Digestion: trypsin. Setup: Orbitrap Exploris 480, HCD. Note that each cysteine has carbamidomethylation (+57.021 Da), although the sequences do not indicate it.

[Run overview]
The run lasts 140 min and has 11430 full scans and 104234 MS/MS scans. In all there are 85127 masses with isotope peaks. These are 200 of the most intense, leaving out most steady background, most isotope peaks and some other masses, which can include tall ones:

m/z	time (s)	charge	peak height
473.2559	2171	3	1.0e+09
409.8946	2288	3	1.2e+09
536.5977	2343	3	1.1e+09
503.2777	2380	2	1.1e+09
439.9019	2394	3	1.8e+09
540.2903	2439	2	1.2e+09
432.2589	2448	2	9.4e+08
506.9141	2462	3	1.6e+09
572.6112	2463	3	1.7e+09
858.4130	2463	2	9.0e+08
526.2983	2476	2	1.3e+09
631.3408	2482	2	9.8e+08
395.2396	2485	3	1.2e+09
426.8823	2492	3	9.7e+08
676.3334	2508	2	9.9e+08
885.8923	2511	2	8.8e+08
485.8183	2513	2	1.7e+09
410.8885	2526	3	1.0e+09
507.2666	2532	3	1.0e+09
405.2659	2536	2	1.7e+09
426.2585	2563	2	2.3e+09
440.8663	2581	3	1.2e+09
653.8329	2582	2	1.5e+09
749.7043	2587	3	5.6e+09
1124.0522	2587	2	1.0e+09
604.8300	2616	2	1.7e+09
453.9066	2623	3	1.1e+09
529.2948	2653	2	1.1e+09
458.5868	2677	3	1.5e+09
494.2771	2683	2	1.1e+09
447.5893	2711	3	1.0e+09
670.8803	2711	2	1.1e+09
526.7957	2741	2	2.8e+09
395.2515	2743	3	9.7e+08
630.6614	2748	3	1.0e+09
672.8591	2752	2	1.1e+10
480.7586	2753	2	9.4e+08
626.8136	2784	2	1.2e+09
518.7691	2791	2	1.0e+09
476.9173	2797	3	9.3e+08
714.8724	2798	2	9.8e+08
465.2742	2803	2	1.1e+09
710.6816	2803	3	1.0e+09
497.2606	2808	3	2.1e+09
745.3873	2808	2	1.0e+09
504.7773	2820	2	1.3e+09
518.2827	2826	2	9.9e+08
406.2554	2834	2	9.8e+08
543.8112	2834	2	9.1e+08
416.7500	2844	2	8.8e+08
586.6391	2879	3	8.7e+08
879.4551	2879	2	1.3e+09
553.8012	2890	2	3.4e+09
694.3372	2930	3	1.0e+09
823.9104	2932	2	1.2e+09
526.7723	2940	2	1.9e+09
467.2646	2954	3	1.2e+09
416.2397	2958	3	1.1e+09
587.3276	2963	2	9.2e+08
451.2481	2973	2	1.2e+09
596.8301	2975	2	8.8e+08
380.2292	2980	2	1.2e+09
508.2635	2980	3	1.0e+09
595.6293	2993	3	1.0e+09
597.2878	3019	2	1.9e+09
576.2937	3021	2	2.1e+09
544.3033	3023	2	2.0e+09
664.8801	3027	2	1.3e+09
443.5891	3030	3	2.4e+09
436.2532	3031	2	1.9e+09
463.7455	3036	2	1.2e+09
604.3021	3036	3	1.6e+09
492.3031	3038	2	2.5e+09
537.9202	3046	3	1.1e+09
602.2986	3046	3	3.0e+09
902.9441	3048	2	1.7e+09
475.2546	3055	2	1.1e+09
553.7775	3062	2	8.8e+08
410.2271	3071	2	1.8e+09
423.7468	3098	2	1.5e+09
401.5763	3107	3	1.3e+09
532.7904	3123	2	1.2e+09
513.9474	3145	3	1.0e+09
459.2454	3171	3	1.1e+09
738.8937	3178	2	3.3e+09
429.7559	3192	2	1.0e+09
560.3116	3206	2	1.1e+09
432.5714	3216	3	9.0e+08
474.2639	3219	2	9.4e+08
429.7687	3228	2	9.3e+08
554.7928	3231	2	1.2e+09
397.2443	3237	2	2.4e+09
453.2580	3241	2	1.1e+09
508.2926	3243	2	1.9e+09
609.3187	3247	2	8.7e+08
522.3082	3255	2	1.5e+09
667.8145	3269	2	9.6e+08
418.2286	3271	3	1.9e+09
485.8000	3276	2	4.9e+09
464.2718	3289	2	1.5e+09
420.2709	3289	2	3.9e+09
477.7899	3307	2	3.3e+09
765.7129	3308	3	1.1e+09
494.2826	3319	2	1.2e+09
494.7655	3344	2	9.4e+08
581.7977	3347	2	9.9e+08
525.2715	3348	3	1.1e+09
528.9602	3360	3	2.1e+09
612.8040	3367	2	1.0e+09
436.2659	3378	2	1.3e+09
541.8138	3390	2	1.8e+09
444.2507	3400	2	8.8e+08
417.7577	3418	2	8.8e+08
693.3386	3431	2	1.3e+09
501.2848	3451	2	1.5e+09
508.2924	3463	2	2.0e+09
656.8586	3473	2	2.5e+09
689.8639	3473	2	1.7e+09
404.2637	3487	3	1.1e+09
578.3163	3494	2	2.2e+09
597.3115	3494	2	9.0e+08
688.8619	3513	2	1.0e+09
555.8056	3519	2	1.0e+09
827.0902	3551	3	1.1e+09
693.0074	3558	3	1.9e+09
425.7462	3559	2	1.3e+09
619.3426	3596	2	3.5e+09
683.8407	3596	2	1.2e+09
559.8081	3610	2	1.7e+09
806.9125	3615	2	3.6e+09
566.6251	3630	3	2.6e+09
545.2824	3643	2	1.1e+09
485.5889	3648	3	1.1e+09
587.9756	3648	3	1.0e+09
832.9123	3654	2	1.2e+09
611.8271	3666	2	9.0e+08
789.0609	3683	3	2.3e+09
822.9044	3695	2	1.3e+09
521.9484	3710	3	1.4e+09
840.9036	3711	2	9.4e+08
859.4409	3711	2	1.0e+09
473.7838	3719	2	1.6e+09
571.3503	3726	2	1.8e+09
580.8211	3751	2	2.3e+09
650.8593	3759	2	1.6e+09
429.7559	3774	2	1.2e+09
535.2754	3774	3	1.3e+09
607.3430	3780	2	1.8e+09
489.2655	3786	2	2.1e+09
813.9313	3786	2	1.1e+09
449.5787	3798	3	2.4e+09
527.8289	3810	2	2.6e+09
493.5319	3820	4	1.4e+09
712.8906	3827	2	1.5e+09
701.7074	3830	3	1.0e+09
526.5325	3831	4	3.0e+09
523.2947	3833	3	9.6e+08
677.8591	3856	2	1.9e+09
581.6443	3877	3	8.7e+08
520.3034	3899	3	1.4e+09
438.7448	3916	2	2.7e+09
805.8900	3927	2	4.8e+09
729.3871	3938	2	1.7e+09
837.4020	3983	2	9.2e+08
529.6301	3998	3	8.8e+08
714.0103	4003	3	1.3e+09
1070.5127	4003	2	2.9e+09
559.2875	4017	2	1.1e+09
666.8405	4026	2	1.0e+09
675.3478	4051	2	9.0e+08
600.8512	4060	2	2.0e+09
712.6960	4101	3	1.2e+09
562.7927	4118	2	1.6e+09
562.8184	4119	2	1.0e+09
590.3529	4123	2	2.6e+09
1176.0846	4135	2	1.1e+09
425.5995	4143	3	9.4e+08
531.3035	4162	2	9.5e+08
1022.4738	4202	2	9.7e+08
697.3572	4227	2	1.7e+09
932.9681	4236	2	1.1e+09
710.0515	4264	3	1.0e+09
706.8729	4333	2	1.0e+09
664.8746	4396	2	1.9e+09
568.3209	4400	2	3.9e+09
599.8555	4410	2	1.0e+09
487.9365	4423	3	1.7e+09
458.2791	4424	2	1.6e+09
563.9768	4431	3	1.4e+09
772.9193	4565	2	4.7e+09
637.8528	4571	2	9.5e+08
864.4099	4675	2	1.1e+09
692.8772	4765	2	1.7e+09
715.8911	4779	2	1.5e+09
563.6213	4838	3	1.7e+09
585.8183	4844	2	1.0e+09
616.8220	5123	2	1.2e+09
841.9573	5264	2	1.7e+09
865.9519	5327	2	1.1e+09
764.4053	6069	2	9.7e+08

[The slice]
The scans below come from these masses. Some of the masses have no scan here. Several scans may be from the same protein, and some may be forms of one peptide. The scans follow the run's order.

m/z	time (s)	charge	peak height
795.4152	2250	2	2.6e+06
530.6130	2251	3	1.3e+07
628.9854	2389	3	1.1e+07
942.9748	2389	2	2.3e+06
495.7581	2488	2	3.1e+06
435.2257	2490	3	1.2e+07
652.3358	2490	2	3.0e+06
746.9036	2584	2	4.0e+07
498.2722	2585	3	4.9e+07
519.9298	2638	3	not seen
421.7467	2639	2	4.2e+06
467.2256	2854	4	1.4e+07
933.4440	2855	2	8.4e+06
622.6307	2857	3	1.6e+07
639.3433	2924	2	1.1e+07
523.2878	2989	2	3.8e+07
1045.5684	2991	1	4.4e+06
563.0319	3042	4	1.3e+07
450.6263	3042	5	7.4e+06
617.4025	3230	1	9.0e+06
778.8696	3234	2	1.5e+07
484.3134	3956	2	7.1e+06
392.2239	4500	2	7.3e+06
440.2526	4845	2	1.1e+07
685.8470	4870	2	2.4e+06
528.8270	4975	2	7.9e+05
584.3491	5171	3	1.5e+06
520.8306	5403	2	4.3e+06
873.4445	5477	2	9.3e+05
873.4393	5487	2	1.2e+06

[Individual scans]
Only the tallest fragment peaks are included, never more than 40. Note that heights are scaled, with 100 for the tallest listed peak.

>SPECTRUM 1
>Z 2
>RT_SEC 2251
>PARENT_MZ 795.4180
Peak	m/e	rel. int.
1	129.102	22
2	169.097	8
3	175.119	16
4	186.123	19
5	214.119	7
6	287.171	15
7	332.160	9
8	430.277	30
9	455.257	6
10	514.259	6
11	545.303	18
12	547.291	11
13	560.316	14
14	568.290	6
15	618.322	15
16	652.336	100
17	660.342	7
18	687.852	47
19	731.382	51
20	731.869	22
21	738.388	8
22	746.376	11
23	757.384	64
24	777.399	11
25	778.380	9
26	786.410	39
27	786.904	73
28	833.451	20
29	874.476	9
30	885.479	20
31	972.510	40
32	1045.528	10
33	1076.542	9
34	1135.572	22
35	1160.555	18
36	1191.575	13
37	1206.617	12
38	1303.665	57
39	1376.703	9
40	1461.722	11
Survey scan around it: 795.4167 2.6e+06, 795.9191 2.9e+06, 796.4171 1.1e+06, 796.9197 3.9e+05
Possible identities:
- KSAPAYSKPDDAALR (confidence 99%)
Protein: Multifunctional fusion protein (msrB, A0A4Q5HC66, Bacteroides intestinalis)
Assignments: [(169.097, "int(AP)"), (175.119, "y1"), (287.171, "b3"), (332.160, "int(PAY)"), (430.277, "y4"), (455.257, "b5"), (514.259, "b10-18^2"), (545.303, "y5"), (547.291, "int(PAYSK)"), (568.290, "y10^2"), (618.322, "b6"), (652.336, "y12^2"), (687.852, "y13^2"), (757.384, "y7"), (786.410, "p-18^2"), (786.904, "p-17^2"), (833.451, "b8"), (885.479, "y8"), (972.510, "y9"), (1045.528, "b10"), (1135.572, "y10"), (1160.555, "b11"), (1206.617, "y11"), (1303.665, "y12"), (1461.722, "y14")]

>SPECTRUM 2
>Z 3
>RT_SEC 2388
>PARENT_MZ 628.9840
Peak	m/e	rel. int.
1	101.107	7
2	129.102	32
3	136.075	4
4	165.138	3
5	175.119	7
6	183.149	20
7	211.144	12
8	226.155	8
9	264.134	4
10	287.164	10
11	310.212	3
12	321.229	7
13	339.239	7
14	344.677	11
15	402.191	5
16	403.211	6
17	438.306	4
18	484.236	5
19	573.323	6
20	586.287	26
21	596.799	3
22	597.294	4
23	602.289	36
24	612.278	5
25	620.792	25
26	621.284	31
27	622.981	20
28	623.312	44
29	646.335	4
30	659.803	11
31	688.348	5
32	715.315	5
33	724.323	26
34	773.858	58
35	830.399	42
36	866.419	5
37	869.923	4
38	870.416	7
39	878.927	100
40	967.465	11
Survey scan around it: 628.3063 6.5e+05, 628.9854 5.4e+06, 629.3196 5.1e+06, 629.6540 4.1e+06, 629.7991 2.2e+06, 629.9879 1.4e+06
Possible identities:
- KPIVEDGTLEDDQNRR (confidence 99%)
Protein: HD domain-containing protein (DWZ32_15470, A0AB37M6L0, Bacteroides intestinalis)
Assignments: [(101.107, "a1"), (175.119, "y1"), (211.144, "b4-17^2"), (226.155, "b2"), (287.164, "y4^2"), (310.212, "int(PIV)"), (321.229, "b3-18"), (339.239, "b3"), (344.677, "y5^2"), (402.191, "y6^2"), (438.306, "b4"), (573.323, "y4"), (586.287, "y15^3"), (602.289, "y10^2"), (622.981, "p-18^3"), (623.312, "p-17^3"), (659.803, "y11^2"), (688.348, "y5"), (715.315, "y12-18^2"), (724.323, "y12^2"), (773.858, "y13^2"), (830.399, "y14^2"), (869.923, "y15-18^2"), (870.416, "y15-17^2"), (878.927, "y15^2")]
Likely also present: QYTGYKDMPR [z=2] - y3 403.211, y5 646.335, y7 866.419, y8 967.465

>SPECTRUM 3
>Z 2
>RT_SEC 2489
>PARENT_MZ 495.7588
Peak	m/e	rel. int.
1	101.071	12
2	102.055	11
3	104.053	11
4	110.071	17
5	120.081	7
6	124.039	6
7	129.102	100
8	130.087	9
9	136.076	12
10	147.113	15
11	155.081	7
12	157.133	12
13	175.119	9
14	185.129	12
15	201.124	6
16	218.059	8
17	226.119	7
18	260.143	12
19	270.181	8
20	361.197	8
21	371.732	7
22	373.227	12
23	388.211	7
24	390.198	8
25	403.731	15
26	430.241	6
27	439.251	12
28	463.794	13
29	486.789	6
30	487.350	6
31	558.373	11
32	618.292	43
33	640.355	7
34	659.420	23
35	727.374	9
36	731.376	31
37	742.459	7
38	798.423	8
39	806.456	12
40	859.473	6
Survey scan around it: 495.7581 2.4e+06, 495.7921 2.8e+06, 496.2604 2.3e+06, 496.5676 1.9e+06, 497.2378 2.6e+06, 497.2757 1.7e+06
Possible identities:
- MKLPMNEK (confidence 99%)
Protein: HD domain-containing protein (DWZ32_15470, A0AB37M6L0, Bacteroides intestinalis)
Assignments: [(102.055, "imm. E"), (104.053, "imm. M"), (129.102, "y1-18"), (130.087, "y1-17"), (147.113, "y1"), (260.143, "b2"), (373.227, "b3"), (390.198, "y3"), (430.241, "y7^2"), (618.292, "y5"), (731.376, "y6"), (859.473, "y7")]

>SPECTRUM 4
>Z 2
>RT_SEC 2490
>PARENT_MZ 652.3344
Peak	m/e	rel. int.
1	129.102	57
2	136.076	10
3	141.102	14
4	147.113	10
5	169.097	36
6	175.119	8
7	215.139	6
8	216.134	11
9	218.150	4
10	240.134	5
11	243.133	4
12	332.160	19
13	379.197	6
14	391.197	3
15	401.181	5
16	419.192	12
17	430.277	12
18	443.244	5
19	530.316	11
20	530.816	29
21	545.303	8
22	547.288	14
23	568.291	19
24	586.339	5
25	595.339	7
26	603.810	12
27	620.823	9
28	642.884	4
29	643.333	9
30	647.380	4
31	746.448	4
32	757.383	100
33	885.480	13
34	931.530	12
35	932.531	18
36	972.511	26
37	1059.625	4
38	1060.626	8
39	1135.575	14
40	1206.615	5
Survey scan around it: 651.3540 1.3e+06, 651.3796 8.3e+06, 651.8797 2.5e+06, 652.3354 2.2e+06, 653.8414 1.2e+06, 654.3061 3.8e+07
Against scan 1, the neutral mass is about 286.17 Da lighter. The peaks in common include scan 1's y4, y5, y7, y8, y9, y10, y10^2 and y11. Shifted by that mass: that scan's b6 to 332.160 (b3 here), b8 to 547.288 (b5 here).
Possible identities:
- PAYSKPDDAALR (confidence 99%)
Protein: Multifunctional fusion protein (msrB, A0A4Q5HC66, Bacteroides intestinalis)
Assignments: [(136.076, "imm. Y"), (141.102, "a2"), (169.097, "b2"), (175.119, "y1"), (216.134, "int(SK)"), (332.160, "b3"), (379.197, "y7^2"), (391.197, "a4"), (401.181, "b4-18"), (419.192, "b4"), (430.277, "y4"), (443.244, "y8^2"), (545.303, "y5"), (547.288, "b5"), (568.291, "y10^2"), (603.810, "y11^2"), (643.333, "p-18^2"), (757.383, "y7"), (885.480, "y8"), (972.511, "y9"), (1135.575, "y10"), (1206.615, "y11")]

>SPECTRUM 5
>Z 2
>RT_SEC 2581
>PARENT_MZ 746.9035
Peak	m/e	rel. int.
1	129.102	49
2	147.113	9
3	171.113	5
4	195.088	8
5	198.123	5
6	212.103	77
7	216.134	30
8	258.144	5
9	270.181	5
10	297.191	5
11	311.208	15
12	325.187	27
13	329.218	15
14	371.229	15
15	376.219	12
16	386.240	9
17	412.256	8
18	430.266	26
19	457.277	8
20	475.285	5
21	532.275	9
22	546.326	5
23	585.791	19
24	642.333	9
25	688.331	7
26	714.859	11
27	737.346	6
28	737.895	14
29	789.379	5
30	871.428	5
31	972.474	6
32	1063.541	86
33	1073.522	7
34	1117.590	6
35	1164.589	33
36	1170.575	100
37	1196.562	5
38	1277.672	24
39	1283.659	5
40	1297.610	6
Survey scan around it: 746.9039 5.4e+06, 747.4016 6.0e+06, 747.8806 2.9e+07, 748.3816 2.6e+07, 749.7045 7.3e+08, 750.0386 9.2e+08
Possible identities:
- SKLTPEQYAVTQK (confidence 99%)
Protein: Multifunctional fusion protein (msrB, A0A4Q5HC66, Bacteroides intestinalis)
Assignments: [(129.102, "y1-18"), (147.113, "y1"), (171.113, "int(AV)"), (198.123, "b2-18"), (216.134, "b2"), (258.144, "y2-17"), (311.208, "b3-18"), (329.218, "b3"), (376.219, "y3"), (412.256, "b4-18"), (430.266, "b4"), (457.277, "y4-18"), (475.285, "y4"), (532.275, "y9^2"), (546.326, "y5"), (688.331, "int(PEQYAV)"), (737.895, "p-18^2"), (1063.541, "y9"), (1117.590, "b10"), (1164.589, "y10"), (1277.672, "y11")]

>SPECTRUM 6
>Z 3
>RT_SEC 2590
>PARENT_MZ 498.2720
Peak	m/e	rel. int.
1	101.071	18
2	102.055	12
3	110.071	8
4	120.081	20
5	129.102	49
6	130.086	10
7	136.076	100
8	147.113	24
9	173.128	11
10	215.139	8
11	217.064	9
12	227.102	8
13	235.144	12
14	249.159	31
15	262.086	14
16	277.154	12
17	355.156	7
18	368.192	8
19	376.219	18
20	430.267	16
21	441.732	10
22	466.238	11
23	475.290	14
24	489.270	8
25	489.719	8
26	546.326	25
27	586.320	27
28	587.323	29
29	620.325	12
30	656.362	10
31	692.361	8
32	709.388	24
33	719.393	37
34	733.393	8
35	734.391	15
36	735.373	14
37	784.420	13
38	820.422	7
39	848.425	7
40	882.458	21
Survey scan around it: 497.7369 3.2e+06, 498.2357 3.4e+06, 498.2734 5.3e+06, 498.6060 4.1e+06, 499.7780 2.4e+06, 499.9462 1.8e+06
Same neutral mass as scan 5, in a different charge state and at about the same time. Shared peaks include scan 5's b4, y1, y3, y4 and y5.
Possible identities:
- SKLTPEQYAVTQK (confidence 99%)
Protein: Multifunctional fusion protein (msrB, A0A4Q5HC66, Bacteroides intestinalis)
Assignments: [(101.071, "imm. Q"), (102.055, "imm. E"), (129.102, "y1-18"), (130.086, "y1-17"), (136.076, "imm. Y"), (147.113, "y1"), (376.219, "y3"), (430.267, "b4"), (475.290, "y4"), (546.326, "y5"), (656.362, "b6"), (692.361, "y6-17"), (709.388, "y6"), (784.420, "b7"), (820.422, "y7-17")]

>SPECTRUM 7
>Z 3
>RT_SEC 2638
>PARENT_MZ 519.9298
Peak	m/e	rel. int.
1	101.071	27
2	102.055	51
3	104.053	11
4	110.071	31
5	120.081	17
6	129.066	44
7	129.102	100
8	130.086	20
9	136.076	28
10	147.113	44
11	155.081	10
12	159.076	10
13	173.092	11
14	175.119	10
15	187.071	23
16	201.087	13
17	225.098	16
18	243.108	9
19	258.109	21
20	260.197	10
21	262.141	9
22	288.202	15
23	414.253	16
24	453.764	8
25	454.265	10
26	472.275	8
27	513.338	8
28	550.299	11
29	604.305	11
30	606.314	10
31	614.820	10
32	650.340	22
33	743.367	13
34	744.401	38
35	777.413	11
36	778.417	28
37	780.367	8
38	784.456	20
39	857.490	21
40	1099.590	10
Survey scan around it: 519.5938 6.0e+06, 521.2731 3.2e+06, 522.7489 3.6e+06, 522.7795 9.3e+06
Possible identities:
- AGEAENQISHPYLK at M+1 (confidence 99%)
Protein: Protease HtpX (htpX, A0A6N2WML6, Bacteroides intestinalis)
Assignments: [(101.071, "a2"), (102.055, "imm. E"), (110.071, "imm. H"), (129.066, "b2"), (129.102, "y1-18"), (130.086, "y1-17"), (136.076, "imm. Y"), (147.113, "y1"), (159.076, "int(GE-28)"), (173.092, "int(EA-28)"), (187.071, "int(GE)"), (201.087, "int(EA)"), (225.098, "int(SH)"), (243.108, "int(NQ)"), (258.109, "b3"), (260.197, "y2"), (550.299, "y9^2"), (614.820, "y10^2"), (650.340, "y11^2"), (743.367, "y13^2"), (744.401, "y6"), (857.490, "y7"), (1099.590, "y9")]

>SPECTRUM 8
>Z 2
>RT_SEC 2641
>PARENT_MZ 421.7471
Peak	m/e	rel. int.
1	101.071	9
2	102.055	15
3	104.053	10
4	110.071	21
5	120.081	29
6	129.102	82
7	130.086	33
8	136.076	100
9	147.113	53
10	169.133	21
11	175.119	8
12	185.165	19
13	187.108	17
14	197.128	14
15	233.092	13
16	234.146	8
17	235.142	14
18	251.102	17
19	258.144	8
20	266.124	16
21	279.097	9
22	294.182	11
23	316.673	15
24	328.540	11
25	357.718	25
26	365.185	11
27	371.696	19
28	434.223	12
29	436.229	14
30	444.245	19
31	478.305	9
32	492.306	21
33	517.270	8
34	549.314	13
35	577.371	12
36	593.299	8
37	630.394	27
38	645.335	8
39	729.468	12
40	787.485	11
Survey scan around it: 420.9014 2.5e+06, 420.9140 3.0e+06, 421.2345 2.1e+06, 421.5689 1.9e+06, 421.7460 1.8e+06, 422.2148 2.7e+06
Possible identities:
- GAHVALFK (confidence 99%)
Protein: HD domain-containing protein (DWZ32_15470, A0AB37M6L0, Bacteroides intestinalis)
Assignments: [(101.071, "a2"), (110.071, "imm. H"), (120.081, "imm. F"), (129.102, "y1-18"), (130.086, "y1-17"), (147.113, "y1"), (266.124, "b3"), (294.182, "y2"), (357.718, "y6^2"), (436.229, "b5"), (478.305, "y4"), (549.314, "b6"), (577.371, "y5")]

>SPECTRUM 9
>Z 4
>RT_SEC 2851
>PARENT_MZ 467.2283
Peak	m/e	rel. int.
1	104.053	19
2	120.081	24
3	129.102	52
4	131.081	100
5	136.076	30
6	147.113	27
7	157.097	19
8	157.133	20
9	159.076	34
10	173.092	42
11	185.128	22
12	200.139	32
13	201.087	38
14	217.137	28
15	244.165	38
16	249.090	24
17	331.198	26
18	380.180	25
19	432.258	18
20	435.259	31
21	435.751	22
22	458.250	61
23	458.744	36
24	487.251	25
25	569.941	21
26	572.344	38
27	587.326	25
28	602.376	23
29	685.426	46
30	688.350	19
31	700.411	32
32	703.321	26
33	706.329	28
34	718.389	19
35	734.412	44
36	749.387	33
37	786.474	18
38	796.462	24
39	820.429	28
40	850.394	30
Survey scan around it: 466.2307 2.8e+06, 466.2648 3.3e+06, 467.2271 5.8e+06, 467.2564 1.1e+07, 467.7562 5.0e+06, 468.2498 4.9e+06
Possible identities:
- SAAGDAHLGHVFTDGPADK (confidence 90%)
Protein: Multifunctional fusion protein (msrB, A0A4Q5HC66, Bacteroides intestinalis)
Assignments: [(120.081, "imm. F"), (129.102, "y1-18"), (131.081, "a2"), (147.113, "y1"), (159.076, "b2"), (487.251, "y5"), (569.941, "y17^3"), (703.321, "y7"), (850.394, "y8")]

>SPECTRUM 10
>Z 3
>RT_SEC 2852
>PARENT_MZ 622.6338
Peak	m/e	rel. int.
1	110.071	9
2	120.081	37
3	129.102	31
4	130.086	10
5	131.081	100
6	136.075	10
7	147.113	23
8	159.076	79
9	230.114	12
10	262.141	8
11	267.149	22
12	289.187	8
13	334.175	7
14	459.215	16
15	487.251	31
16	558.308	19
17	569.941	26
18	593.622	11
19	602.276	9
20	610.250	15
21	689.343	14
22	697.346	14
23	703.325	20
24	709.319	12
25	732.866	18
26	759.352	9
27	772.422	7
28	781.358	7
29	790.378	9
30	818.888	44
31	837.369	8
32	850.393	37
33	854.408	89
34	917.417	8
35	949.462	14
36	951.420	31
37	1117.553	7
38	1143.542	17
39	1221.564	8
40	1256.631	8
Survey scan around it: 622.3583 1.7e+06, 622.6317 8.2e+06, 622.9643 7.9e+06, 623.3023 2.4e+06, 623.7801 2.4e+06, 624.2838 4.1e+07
Same neutral mass as scan 9, in a different charge state and at about the same time. Recurring here: scan 9's b2, y1, y5, y7, y8 and y17^3.
Possible identities:
- SAAGDAHLGHVFTDGPADK (confidence 99%)
Protein: Multifunctional fusion protein (msrB, A0A4Q5HC66, Bacteroides intestinalis)
Assignments: [(110.071, "imm. H"), (120.081, "imm. F"), (129.102, "y1-18"), (130.086, "y1-17"), (131.081, "a2"), (147.113, "y1"), (159.076, "b2"), (230.114, "b3"), (262.141, "y2"), (459.215, "b10^2"), (487.251, "y5"), (569.941, "y17^3"), (593.622, "y18^3"), (602.276, "y6"), (697.346, "y13^2"), (703.325, "y7"), (732.866, "y14^2"), (790.378, "y15^2"), (818.888, "y16^2"), (850.393, "y8"), (854.408, "y17^2"), (917.417, "b10"), (949.462, "y9"), (1143.542, "y11"), (1256.631, "y12")]

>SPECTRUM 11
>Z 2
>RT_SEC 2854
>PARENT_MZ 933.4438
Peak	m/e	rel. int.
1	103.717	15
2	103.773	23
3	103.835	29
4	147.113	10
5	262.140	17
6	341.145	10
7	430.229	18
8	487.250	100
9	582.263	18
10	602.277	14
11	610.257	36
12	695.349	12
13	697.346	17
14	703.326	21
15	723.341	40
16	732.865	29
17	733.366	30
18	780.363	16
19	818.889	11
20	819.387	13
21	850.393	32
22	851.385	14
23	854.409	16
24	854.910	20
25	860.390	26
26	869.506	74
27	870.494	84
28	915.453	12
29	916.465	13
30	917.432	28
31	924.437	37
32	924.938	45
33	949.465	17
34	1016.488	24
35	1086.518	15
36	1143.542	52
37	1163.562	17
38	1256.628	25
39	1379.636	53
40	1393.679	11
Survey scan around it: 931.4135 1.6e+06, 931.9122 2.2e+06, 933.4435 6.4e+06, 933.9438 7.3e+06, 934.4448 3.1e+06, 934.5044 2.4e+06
The same neutral mass as scan 10, in a different charge state and at about the same time. Recurring here: that scan's y8, y9, y11, y12, y13^2, y14^2, y16^2 and y17^2.
Possible identities:
- SAAGDAHLGHVFTDGPADK (confidence 99%)
Protein: Multifunctional fusion protein (msrB, A0A4Q5HC66, Bacteroides intestinalis)
Assignments: [(147.113, "y1"), (262.140, "y2"), (341.145, "int(DGPA)"), (430.229, "y4"), (487.250, "y5"), (582.263, "a7"), (602.277, "y6"), (610.257, "b7"), (695.349, "a8"), (697.346, "y13^2"), (703.326, "y7"), (723.341, "b8"), (732.865, "y14^2"), (733.366, "y14^2 isotope"), (780.363, "b9"), (818.889, "y16^2"), (819.387, "y16^2 isotope"), (850.393, "y8"), (851.385, "b18-18^2"), (854.409, "y17^2"), (854.910, "y17^2 isotope"), (860.390, "b18^2"), (924.437, "p-18^2"), (924.938, "p-18^2 isotope"), (949.465, "y9"), (1016.488, "b11"), (1086.518, "y10"), (1143.542, "y11"), (1163.562, "b12"), (1256.628, "y12"), (1379.636, "b14"), (1393.679, "y13")]

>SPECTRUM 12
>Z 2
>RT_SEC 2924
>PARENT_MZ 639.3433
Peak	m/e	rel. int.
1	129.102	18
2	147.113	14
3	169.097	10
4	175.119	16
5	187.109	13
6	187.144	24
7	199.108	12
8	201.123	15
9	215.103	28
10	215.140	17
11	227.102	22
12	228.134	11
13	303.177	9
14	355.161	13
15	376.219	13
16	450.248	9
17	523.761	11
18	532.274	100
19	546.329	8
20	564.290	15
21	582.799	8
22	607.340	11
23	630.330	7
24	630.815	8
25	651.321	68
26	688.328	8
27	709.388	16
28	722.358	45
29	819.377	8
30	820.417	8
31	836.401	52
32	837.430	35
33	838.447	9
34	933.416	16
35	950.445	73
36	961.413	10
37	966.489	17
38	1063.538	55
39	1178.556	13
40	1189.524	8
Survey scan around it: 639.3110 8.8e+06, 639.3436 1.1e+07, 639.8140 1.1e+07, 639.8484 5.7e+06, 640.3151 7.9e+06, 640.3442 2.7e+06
Relative to scan 5, this peptide measures about 215.12 Da lighter. Shared peaks include scan 5's y1, y3, y5, y9 and y9^2. Moved by the same mass: scan 5's b4 to 215.140 (b2 here).
Possible identities:
- LTPEQYAVTQK (confidence 99%)
Protein: Multifunctional fusion protein (msrB, A0A4Q5HC66, Bacteroides intestinalis)
Assignments: [(129.102, "y1-18"), (147.113, "y1"), (187.144, "a2"), (215.140, "b2"), (355.161, "int(PEQ)"), (376.219, "y3"), (523.761, "y9-17^2"), (532.274, "y9^2"), (546.329, "y5"), (582.799, "y10^2"), (630.330, "p-18^2"), (688.328, "int(PEQYAV)"), (709.388, "y6"), (820.417, "y7-17"), (966.489, "y8"), (1063.538, "y9")]
Likely also present: VDINNASNFQR [z=2] - y1 175.119, b2 215.103, y2 303.177, y3 450.248, y4 564.290, y5 651.321, y6 722.358, y7 836.401, y8 950.445, y10 1178.556

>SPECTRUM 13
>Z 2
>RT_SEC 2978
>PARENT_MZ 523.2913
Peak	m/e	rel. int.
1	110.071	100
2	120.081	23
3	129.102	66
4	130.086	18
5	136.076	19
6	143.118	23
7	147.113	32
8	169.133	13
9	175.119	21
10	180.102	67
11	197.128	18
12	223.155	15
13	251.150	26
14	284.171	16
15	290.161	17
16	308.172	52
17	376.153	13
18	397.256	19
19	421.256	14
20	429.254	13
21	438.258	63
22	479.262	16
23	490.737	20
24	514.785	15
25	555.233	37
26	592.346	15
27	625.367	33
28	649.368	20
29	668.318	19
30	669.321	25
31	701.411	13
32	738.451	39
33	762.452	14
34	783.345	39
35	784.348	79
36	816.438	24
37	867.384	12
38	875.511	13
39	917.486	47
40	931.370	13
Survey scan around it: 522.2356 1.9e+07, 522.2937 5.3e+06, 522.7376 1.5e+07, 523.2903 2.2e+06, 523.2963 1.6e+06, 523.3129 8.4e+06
Possible identities:
- KTDNLWLR (confidence 90%)
Protein: HD domain-containing protein (DWZ32_15470, A0AB37M6L0, Bacteroides intestinalis)
Assignments: [(175.119, "y1"), (514.785, "p-17^2"), (701.411, "y5"), (816.438, "y6"), (917.486, "y7")]
Likely also present: LM[Oxidation]DIGCYR [z=2] - b3 376.153, y4 555.233, y5 668.318, y6 783.345

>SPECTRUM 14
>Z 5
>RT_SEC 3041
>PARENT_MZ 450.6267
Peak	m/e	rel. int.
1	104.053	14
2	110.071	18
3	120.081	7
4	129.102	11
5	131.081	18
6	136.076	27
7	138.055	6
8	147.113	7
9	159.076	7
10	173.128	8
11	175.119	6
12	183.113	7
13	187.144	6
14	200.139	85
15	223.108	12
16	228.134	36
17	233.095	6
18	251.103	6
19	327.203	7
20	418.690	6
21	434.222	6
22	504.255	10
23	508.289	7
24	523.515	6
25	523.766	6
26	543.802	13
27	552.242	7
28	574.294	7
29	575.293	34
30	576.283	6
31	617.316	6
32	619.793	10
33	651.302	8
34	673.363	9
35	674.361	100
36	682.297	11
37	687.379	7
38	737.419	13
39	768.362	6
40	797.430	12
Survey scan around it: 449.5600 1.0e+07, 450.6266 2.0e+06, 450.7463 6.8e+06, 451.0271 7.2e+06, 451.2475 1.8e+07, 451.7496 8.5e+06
Possible identities:
- SAAGDAHLGHVFTDGPADKGGLR (confidence 60%)
Protein: Multifunctional fusion protein (msrB, A0A4Q5HC66, Bacteroides intestinalis), if the peptide is right
Assignments: [(110.071, "imm. H"), (120.081, "imm. F"), (131.081, "a2"), (159.076, "b2"), (175.119, "y1"), (617.316, "y12^2")]

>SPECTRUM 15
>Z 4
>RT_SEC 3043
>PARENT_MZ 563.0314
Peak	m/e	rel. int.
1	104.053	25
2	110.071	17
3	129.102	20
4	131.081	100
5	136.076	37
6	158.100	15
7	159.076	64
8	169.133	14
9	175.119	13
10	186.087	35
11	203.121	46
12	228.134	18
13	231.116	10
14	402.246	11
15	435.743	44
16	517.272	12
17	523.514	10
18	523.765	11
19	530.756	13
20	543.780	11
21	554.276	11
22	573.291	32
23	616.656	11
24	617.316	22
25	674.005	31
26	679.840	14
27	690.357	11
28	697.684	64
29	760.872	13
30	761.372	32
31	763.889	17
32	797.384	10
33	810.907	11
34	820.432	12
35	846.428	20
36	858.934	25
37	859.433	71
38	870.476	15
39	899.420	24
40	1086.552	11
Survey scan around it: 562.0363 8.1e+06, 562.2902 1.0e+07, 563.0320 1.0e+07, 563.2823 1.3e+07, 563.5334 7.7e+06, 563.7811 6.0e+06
Against scan 9, this peptide measures about 383.21 Da heavier. Shared peaks include that scan's b2. Shifted by that mass, divided by the ion's charge: that scan's y5 to 870.476 (y9 here), y7 to 1086.552 (y11 here), y17^3 to 697.684 (y21^3 here).
Possible identities:
- SAAGDAHLGHVFTDGPADKGGLR (confidence 90%)
Protein: Multifunctional fusion protein (msrB, A0A4Q5HC66, Bacteroides intestinalis)
Assignments: [(110.071, "imm. H"), (131.081, "a2"), (159.076, "b2"), (175.119, "y1"), (228.134, "int(GGL)"), (402.246, "y4"), (435.743, "y9^2"), (523.514, "y21^4"), (523.765, "y21^4 isotope"), (543.780, "y11^2"), (616.656, "y18^3"), (617.316, "y12^2"), (674.005, "y20^3"), (697.684, "y21^3"), (763.889, "y15^2"), (820.432, "y16^2"), (870.476, "y9"), (899.420, "b10-18"), (1086.552, "y11")]

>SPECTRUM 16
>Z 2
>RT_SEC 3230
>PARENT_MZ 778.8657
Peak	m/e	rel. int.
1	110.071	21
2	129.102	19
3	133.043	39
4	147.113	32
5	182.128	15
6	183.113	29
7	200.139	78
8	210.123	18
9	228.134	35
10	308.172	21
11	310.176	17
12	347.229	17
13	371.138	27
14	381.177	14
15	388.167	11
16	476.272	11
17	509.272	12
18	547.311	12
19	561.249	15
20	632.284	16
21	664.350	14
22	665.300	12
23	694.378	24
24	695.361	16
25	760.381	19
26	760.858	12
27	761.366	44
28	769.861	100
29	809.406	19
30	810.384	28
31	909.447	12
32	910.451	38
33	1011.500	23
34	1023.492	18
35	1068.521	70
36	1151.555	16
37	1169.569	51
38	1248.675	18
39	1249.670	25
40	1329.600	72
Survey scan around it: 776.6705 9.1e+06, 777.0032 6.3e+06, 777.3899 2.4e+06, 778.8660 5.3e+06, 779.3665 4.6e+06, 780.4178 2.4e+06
Possible identities:
- QVCTGTTDFAETVK (confidence 99%)
Protein: Multifunctional fusion protein (msrB, A0A4Q5HC66, Bacteroides intestinalis)
Assignments: [(129.102, "y1-18"), (133.043, "imm. C(cam)"), (147.113, "y1"), (200.139, "a2"), (210.123, "b2-18"), (228.134, "b2"), (347.229, "y3"), (371.138, "b3-17"), (388.167, "b3"), (476.272, "y4"), (547.311, "y5"), (665.300, "y12^2"), (694.378, "y6"), (769.861, "p-18^2"), (809.406, "y7"), (910.451, "y8"), (1011.500, "y9"), (1068.521, "y10"), (1151.555, "y11-18"), (1169.569, "y11"), (1329.600, "y12")]
Likely also present: SGNM[Oxidation]QNVDWAQYK [z=2] - y2 310.176, y4 509.272, y6 810.384, y7 909.447, y8 1023.492

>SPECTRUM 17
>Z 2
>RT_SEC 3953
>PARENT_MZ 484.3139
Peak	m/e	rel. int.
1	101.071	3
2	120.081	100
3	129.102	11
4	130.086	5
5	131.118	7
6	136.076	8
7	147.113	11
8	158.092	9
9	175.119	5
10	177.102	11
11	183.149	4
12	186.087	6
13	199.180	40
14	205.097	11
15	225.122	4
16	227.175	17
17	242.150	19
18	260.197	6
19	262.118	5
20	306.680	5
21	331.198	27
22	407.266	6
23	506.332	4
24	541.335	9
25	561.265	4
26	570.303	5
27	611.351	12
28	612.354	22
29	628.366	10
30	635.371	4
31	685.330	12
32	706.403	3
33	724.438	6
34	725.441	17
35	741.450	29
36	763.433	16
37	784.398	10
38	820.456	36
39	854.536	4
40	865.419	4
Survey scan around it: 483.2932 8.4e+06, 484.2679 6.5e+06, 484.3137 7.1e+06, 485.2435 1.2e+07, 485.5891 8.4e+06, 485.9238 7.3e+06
Possible identities:
- IILSPIPSK (confidence 99%)
Protein: HD domain-containing protein (DWZ32_15470, A0AB37M6L0, Bacteroides intestinalis)
Assignments: [(129.102, "y1-18"), (130.086, "y1-17"), (147.113, "y1"), (199.180, "a2"), (227.175, "b2"), (331.198, "y3"), (506.332, "b5-18"), (541.335, "y5"), (628.366, "y6"), (741.450, "y7"), (854.536, "y8")]

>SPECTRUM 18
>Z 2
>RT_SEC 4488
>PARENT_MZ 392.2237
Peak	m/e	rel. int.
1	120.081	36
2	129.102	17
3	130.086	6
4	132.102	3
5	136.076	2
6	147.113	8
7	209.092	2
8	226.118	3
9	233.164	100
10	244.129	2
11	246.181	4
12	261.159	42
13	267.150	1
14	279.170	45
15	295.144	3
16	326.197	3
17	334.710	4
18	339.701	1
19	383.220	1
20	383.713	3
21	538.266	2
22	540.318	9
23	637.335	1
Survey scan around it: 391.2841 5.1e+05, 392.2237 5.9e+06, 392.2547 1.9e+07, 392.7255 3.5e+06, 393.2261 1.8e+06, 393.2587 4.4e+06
Possible identities: not identified

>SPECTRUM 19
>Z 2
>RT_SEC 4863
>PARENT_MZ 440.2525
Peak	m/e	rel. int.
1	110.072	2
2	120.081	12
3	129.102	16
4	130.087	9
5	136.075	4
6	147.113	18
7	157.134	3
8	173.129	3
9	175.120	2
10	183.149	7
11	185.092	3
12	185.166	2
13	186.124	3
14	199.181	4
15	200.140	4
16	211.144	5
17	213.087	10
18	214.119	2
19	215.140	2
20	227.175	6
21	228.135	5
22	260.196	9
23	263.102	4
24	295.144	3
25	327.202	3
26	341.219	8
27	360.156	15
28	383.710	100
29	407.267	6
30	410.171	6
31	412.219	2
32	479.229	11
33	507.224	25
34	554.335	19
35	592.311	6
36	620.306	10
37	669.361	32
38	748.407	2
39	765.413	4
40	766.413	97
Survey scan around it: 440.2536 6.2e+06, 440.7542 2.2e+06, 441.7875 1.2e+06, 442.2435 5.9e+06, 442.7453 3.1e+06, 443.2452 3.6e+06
Possible identities:
- IPDFFIK (confidence 99%)
Protein: Putative N-acetyltransferase YvbK (yvbK, A0A6N2XDD7, Bacteroides intestinalis)
Assignments: [(120.081, "imm. F"), (129.102, "y1-18"), (130.087, "y1-17"), (147.113, "y1"), (183.149, "a2"), (185.092, "int(PD-28)"), (211.144, "b2"), (213.087, "int(PD)"), (260.196, "y2"), (263.102, "int(DF)"), (295.144, "int(FF)"), (360.156, "int(PDF)"), (383.710, "y6^2"), (407.267, "y3"), (410.171, "int(DFF)"), (507.224, "int(PDFF)"), (554.335, "y4"), (592.311, "a5"), (620.306, "b5"), (669.361, "y5"), (748.407, "y6-18"), (766.413, "y6")]

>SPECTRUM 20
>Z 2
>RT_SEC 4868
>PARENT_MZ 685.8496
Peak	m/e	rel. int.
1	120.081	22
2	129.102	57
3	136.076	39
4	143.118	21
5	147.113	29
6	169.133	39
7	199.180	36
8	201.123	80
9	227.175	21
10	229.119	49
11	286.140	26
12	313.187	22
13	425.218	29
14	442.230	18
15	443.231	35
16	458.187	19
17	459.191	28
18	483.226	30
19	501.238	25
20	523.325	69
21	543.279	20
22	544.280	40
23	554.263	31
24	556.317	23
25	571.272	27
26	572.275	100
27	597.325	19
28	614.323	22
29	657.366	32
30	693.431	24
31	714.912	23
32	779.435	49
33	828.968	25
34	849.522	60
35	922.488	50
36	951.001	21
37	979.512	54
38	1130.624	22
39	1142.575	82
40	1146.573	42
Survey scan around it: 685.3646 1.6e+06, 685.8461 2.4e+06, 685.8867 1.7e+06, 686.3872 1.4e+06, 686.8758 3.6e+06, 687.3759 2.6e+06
Possible identities:
- VEGYGDYIDLVK (confidence 90%)
Protein: Multifunctional fusion protein (msrB, A0A4Q5HC66, Bacteroides intestinalis)
Assignments: [(129.102, "y1-18"), (136.076, "imm. Y"), (147.113, "y1"), (201.123, "a2"), (229.119, "b2"), (286.140, "b3"), (543.279, "y9^2"), (922.488, "y8"), (1142.575, "y10")]

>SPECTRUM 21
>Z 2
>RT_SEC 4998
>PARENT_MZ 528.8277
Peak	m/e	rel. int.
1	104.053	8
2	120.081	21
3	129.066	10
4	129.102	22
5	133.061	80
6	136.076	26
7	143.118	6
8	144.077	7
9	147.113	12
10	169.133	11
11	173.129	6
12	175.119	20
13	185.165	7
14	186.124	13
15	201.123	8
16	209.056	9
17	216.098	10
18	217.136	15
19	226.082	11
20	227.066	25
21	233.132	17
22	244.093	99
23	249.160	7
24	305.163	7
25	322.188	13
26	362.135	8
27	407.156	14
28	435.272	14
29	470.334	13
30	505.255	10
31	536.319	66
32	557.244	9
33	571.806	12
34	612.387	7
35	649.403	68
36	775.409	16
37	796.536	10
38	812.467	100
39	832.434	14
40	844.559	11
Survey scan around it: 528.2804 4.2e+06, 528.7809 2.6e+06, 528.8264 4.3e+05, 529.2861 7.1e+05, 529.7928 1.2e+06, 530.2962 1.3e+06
Possible identities:
- M[Oxidation]INIVPILK (confidence 90%)
Protein: Putative N-acetyltransferase YvbK (yvbK, A0A6N2XDD7, Bacteroides intestinalis)
Assignments: [(104.053, "imm. M"), (129.102, "y1-18"), (147.113, "y1"), (233.132, "a2"), (470.334, "y4"), (796.536, "y7")]
Likely also present: DQYLTIFR [z=2] - y1 175.119, b2 244.093, y2 322.188, b3 407.156, y3 435.272, y4 536.319, y5 649.403, y6 812.467

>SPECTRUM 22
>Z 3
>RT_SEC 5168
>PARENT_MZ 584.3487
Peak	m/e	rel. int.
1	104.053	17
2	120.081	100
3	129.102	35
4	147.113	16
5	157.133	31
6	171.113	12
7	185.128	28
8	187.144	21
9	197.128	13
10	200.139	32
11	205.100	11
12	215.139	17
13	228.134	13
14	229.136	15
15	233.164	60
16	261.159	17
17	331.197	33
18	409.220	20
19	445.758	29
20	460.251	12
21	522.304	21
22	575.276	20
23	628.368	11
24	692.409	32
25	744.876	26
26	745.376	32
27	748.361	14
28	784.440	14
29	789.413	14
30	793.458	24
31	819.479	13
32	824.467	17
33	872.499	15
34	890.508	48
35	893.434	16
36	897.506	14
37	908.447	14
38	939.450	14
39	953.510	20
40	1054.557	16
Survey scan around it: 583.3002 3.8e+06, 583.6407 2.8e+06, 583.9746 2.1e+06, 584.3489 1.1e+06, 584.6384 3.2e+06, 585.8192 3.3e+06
Against scan 17, this peptide measures about 783.41 Da heavier. Recurring here: that scan's y1, y3 and y6.
Possible identities:
- IADELNKIILSPIPSK (confidence 90%)
Protein: HD domain-containing protein (DWZ32_15470, A0AB37M6L0, Bacteroides intestinalis)
Assignments: [(129.102, "y1-18"), (147.113, "y1"), (157.133, "a2"), (185.128, "b2"), (331.197, "y3"), (628.368, "y6"), (819.479, "y15^2"), (897.506, "b8")]
Likely also present: LAMENTTTPTGLIFSR [z=3] - y3 409.220, y4 522.304, y6 692.409, y7 793.458, y8 890.508

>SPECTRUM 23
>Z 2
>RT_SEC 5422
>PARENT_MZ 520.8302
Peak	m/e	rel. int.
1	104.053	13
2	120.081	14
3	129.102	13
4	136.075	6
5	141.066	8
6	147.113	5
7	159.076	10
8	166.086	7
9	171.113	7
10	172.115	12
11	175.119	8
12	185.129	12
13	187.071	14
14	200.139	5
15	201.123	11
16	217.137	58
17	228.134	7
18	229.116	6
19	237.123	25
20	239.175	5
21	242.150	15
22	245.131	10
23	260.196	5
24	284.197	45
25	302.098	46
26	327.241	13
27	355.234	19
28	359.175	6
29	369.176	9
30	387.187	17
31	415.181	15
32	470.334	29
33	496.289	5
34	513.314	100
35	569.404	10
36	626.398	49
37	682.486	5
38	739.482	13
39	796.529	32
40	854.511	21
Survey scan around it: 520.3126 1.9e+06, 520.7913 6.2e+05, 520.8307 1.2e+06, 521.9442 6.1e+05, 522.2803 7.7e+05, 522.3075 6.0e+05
Compared with scan 21, the neutral mass is about 16.00 Da lighter. The peaks in common include that scan's y1, y4 and y7.
Possible identities:
- MINIVPILK (confidence 99%)
Protein: Putative N-acetyltransferase YvbK (yvbK, A0A6N2XDD7, Bacteroides intestinalis)
Assignments: [(104.053, "imm. M"), (129.102, "y1-18"), (147.113, "y1"), (217.137, "a2"), (245.131, "b2"), (260.196, "y2"), (359.175, "b3"), (470.334, "y4"), (569.404, "y5"), (682.486, "y6"), (796.529, "y7")]

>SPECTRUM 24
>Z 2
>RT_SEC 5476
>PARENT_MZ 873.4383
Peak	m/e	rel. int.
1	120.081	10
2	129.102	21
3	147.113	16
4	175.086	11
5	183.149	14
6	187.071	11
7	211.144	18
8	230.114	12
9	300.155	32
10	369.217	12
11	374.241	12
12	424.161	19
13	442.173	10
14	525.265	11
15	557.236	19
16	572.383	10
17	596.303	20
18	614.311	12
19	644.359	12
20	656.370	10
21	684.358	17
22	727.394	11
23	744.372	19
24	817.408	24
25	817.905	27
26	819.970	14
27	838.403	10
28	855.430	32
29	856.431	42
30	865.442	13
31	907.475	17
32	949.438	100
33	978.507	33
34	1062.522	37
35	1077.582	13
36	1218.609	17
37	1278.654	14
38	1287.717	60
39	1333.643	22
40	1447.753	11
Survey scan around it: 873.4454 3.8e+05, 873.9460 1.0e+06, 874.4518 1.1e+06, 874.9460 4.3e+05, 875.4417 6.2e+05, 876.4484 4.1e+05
Possible identities:
- DAILDGVIPNEYEAAR (confidence 90%)
Protein: HD domain-containing protein (DWZ32_15470, A0AB37M6L0, Bacteroides intestinalis)
Assignments: [(187.071, "b2"), (300.155, "b3"), (684.358, "b7"), (949.438, "y8"), (1062.522, "y9"), (1218.609, "y11"), (1333.643, "y12")]

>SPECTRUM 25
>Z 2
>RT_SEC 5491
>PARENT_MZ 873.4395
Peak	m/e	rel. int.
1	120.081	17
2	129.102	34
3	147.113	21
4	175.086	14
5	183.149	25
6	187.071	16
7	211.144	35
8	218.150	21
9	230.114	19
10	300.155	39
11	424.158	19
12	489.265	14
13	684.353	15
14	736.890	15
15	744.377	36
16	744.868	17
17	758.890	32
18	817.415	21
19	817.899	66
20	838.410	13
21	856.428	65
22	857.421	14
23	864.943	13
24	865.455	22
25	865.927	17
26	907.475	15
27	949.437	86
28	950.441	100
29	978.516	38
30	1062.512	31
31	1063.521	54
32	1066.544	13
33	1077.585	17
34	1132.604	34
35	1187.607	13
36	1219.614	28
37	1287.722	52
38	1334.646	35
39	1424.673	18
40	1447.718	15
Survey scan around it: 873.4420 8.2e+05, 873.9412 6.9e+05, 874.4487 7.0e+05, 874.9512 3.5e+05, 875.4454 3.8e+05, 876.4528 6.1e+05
Same precursor as scan 24 and at about the same time. Shared peaks include that scan's b2, b3, b7, y8 and y9.
Possible identities:
- DAILDGVIPNEYEAAR (confidence 90%)
Protein: HD domain-containing protein (DWZ32_15470, A0AB37M6L0, Bacteroides intestinalis)
Assignments: [(187.071, "b2"), (300.155, "b3"), (684.353, "b7"), (949.437, "y8"), (950.441, "y8 isotope"), (1062.512, "y9")]

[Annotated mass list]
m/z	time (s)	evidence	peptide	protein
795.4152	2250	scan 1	KSAPAYSKPDDAALR	msrB
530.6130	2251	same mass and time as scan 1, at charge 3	KSAPAYSKPDDAALR	msrB
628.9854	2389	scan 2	KPIVEDGTLEDDQNRR	HD domain-containing protein (A0AB37M6L0)
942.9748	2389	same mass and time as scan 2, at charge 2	KPIVEDGTLEDDQNRR	HD domain-containing protein (A0AB37M6L0)
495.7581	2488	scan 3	MKLPMNEK	HD domain-containing protein (A0AB37M6L0)
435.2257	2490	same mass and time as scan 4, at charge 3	PAYSKPDDAALR	msrB
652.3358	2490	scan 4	PAYSKPDDAALR	msrB
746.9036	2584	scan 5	SKLTPEQYAVTQK	msrB
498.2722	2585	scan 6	SKLTPEQYAVTQK	msrB
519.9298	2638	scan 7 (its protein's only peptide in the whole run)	AGEAENQISHPYLK at M+1	htpX (rests on one peptide)
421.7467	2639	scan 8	GAHVALFK	HD domain-containing protein (A0AB37M6L0)
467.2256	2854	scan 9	SAAGDAHLGHVFTDGPADK	msrB
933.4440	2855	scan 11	SAAGDAHLGHVFTDGPADK	msrB
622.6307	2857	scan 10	SAAGDAHLGHVFTDGPADK	msrB
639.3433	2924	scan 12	LTPEQYAVTQK	msrB
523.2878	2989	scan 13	KTDNLWLR	HD domain-containing protein (A0AB37M6L0)
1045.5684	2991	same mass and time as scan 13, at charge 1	KTDNLWLR	HD domain-containing protein (A0AB37M6L0)
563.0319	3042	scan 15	SAAGDAHLGHVFTDGPADKGGLR	msrB
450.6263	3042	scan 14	SAAGDAHLGHVFTDGPADKGGLR (uncertain)	msrB, if the peptide is right
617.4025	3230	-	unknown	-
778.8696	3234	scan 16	QVCTGTTDFAETVK	msrB
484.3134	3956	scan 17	IILSPIPSK	HD domain-containing protein (A0AB37M6L0)
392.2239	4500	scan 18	unknown	-
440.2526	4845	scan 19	IPDFFIK	yvbK
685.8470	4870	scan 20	VEGYGDYIDLVK	msrB
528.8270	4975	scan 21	M[Oxidation]INIVPILK	yvbK
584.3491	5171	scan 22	IADELNKIILSPIPSK	HD domain-containing protein (A0AB37M6L0)
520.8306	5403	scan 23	MINIVPILK	yvbK
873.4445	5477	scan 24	DAILDGVIPNEYEAAR	HD domain-containing protein (A0AB37M6L0)
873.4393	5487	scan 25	DAILDGVIPNEYEAAR	HD domain-containing protein (A0AB37M6L0)

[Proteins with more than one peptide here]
- Scans 1, 4, 5, 6, 9, 10, 11, 12, 15, 16 and 20: 8 peptides of Multifunctional fusion protein (msrB, A0A4Q5HC66, Bacteroides intestinalis). These scans cover residues 76-89, 203-230, 301-323 and 341-352 of its 352 residues. Scan 14 may belong here too.
- Scans 2, 3, 8, 13, 17, 22, 24 and 25: 7 peptides of HD domain-containing protein (DWZ32_15470, A0AB37M6L0, Bacteroides intestinalis). These scans cover residues 73-80, 110-125, 213-228, 277-284, 326-333 and 446-461 of its 483 residues.
- Scans 19, 21 and 23: 2 peptides of Putative N-acetyltransferase YvbK (yvbK, A0A6N2XDD7, Bacteroides intestinalis). These scans cover residues 1-9 and 119-125 of its 150 residues.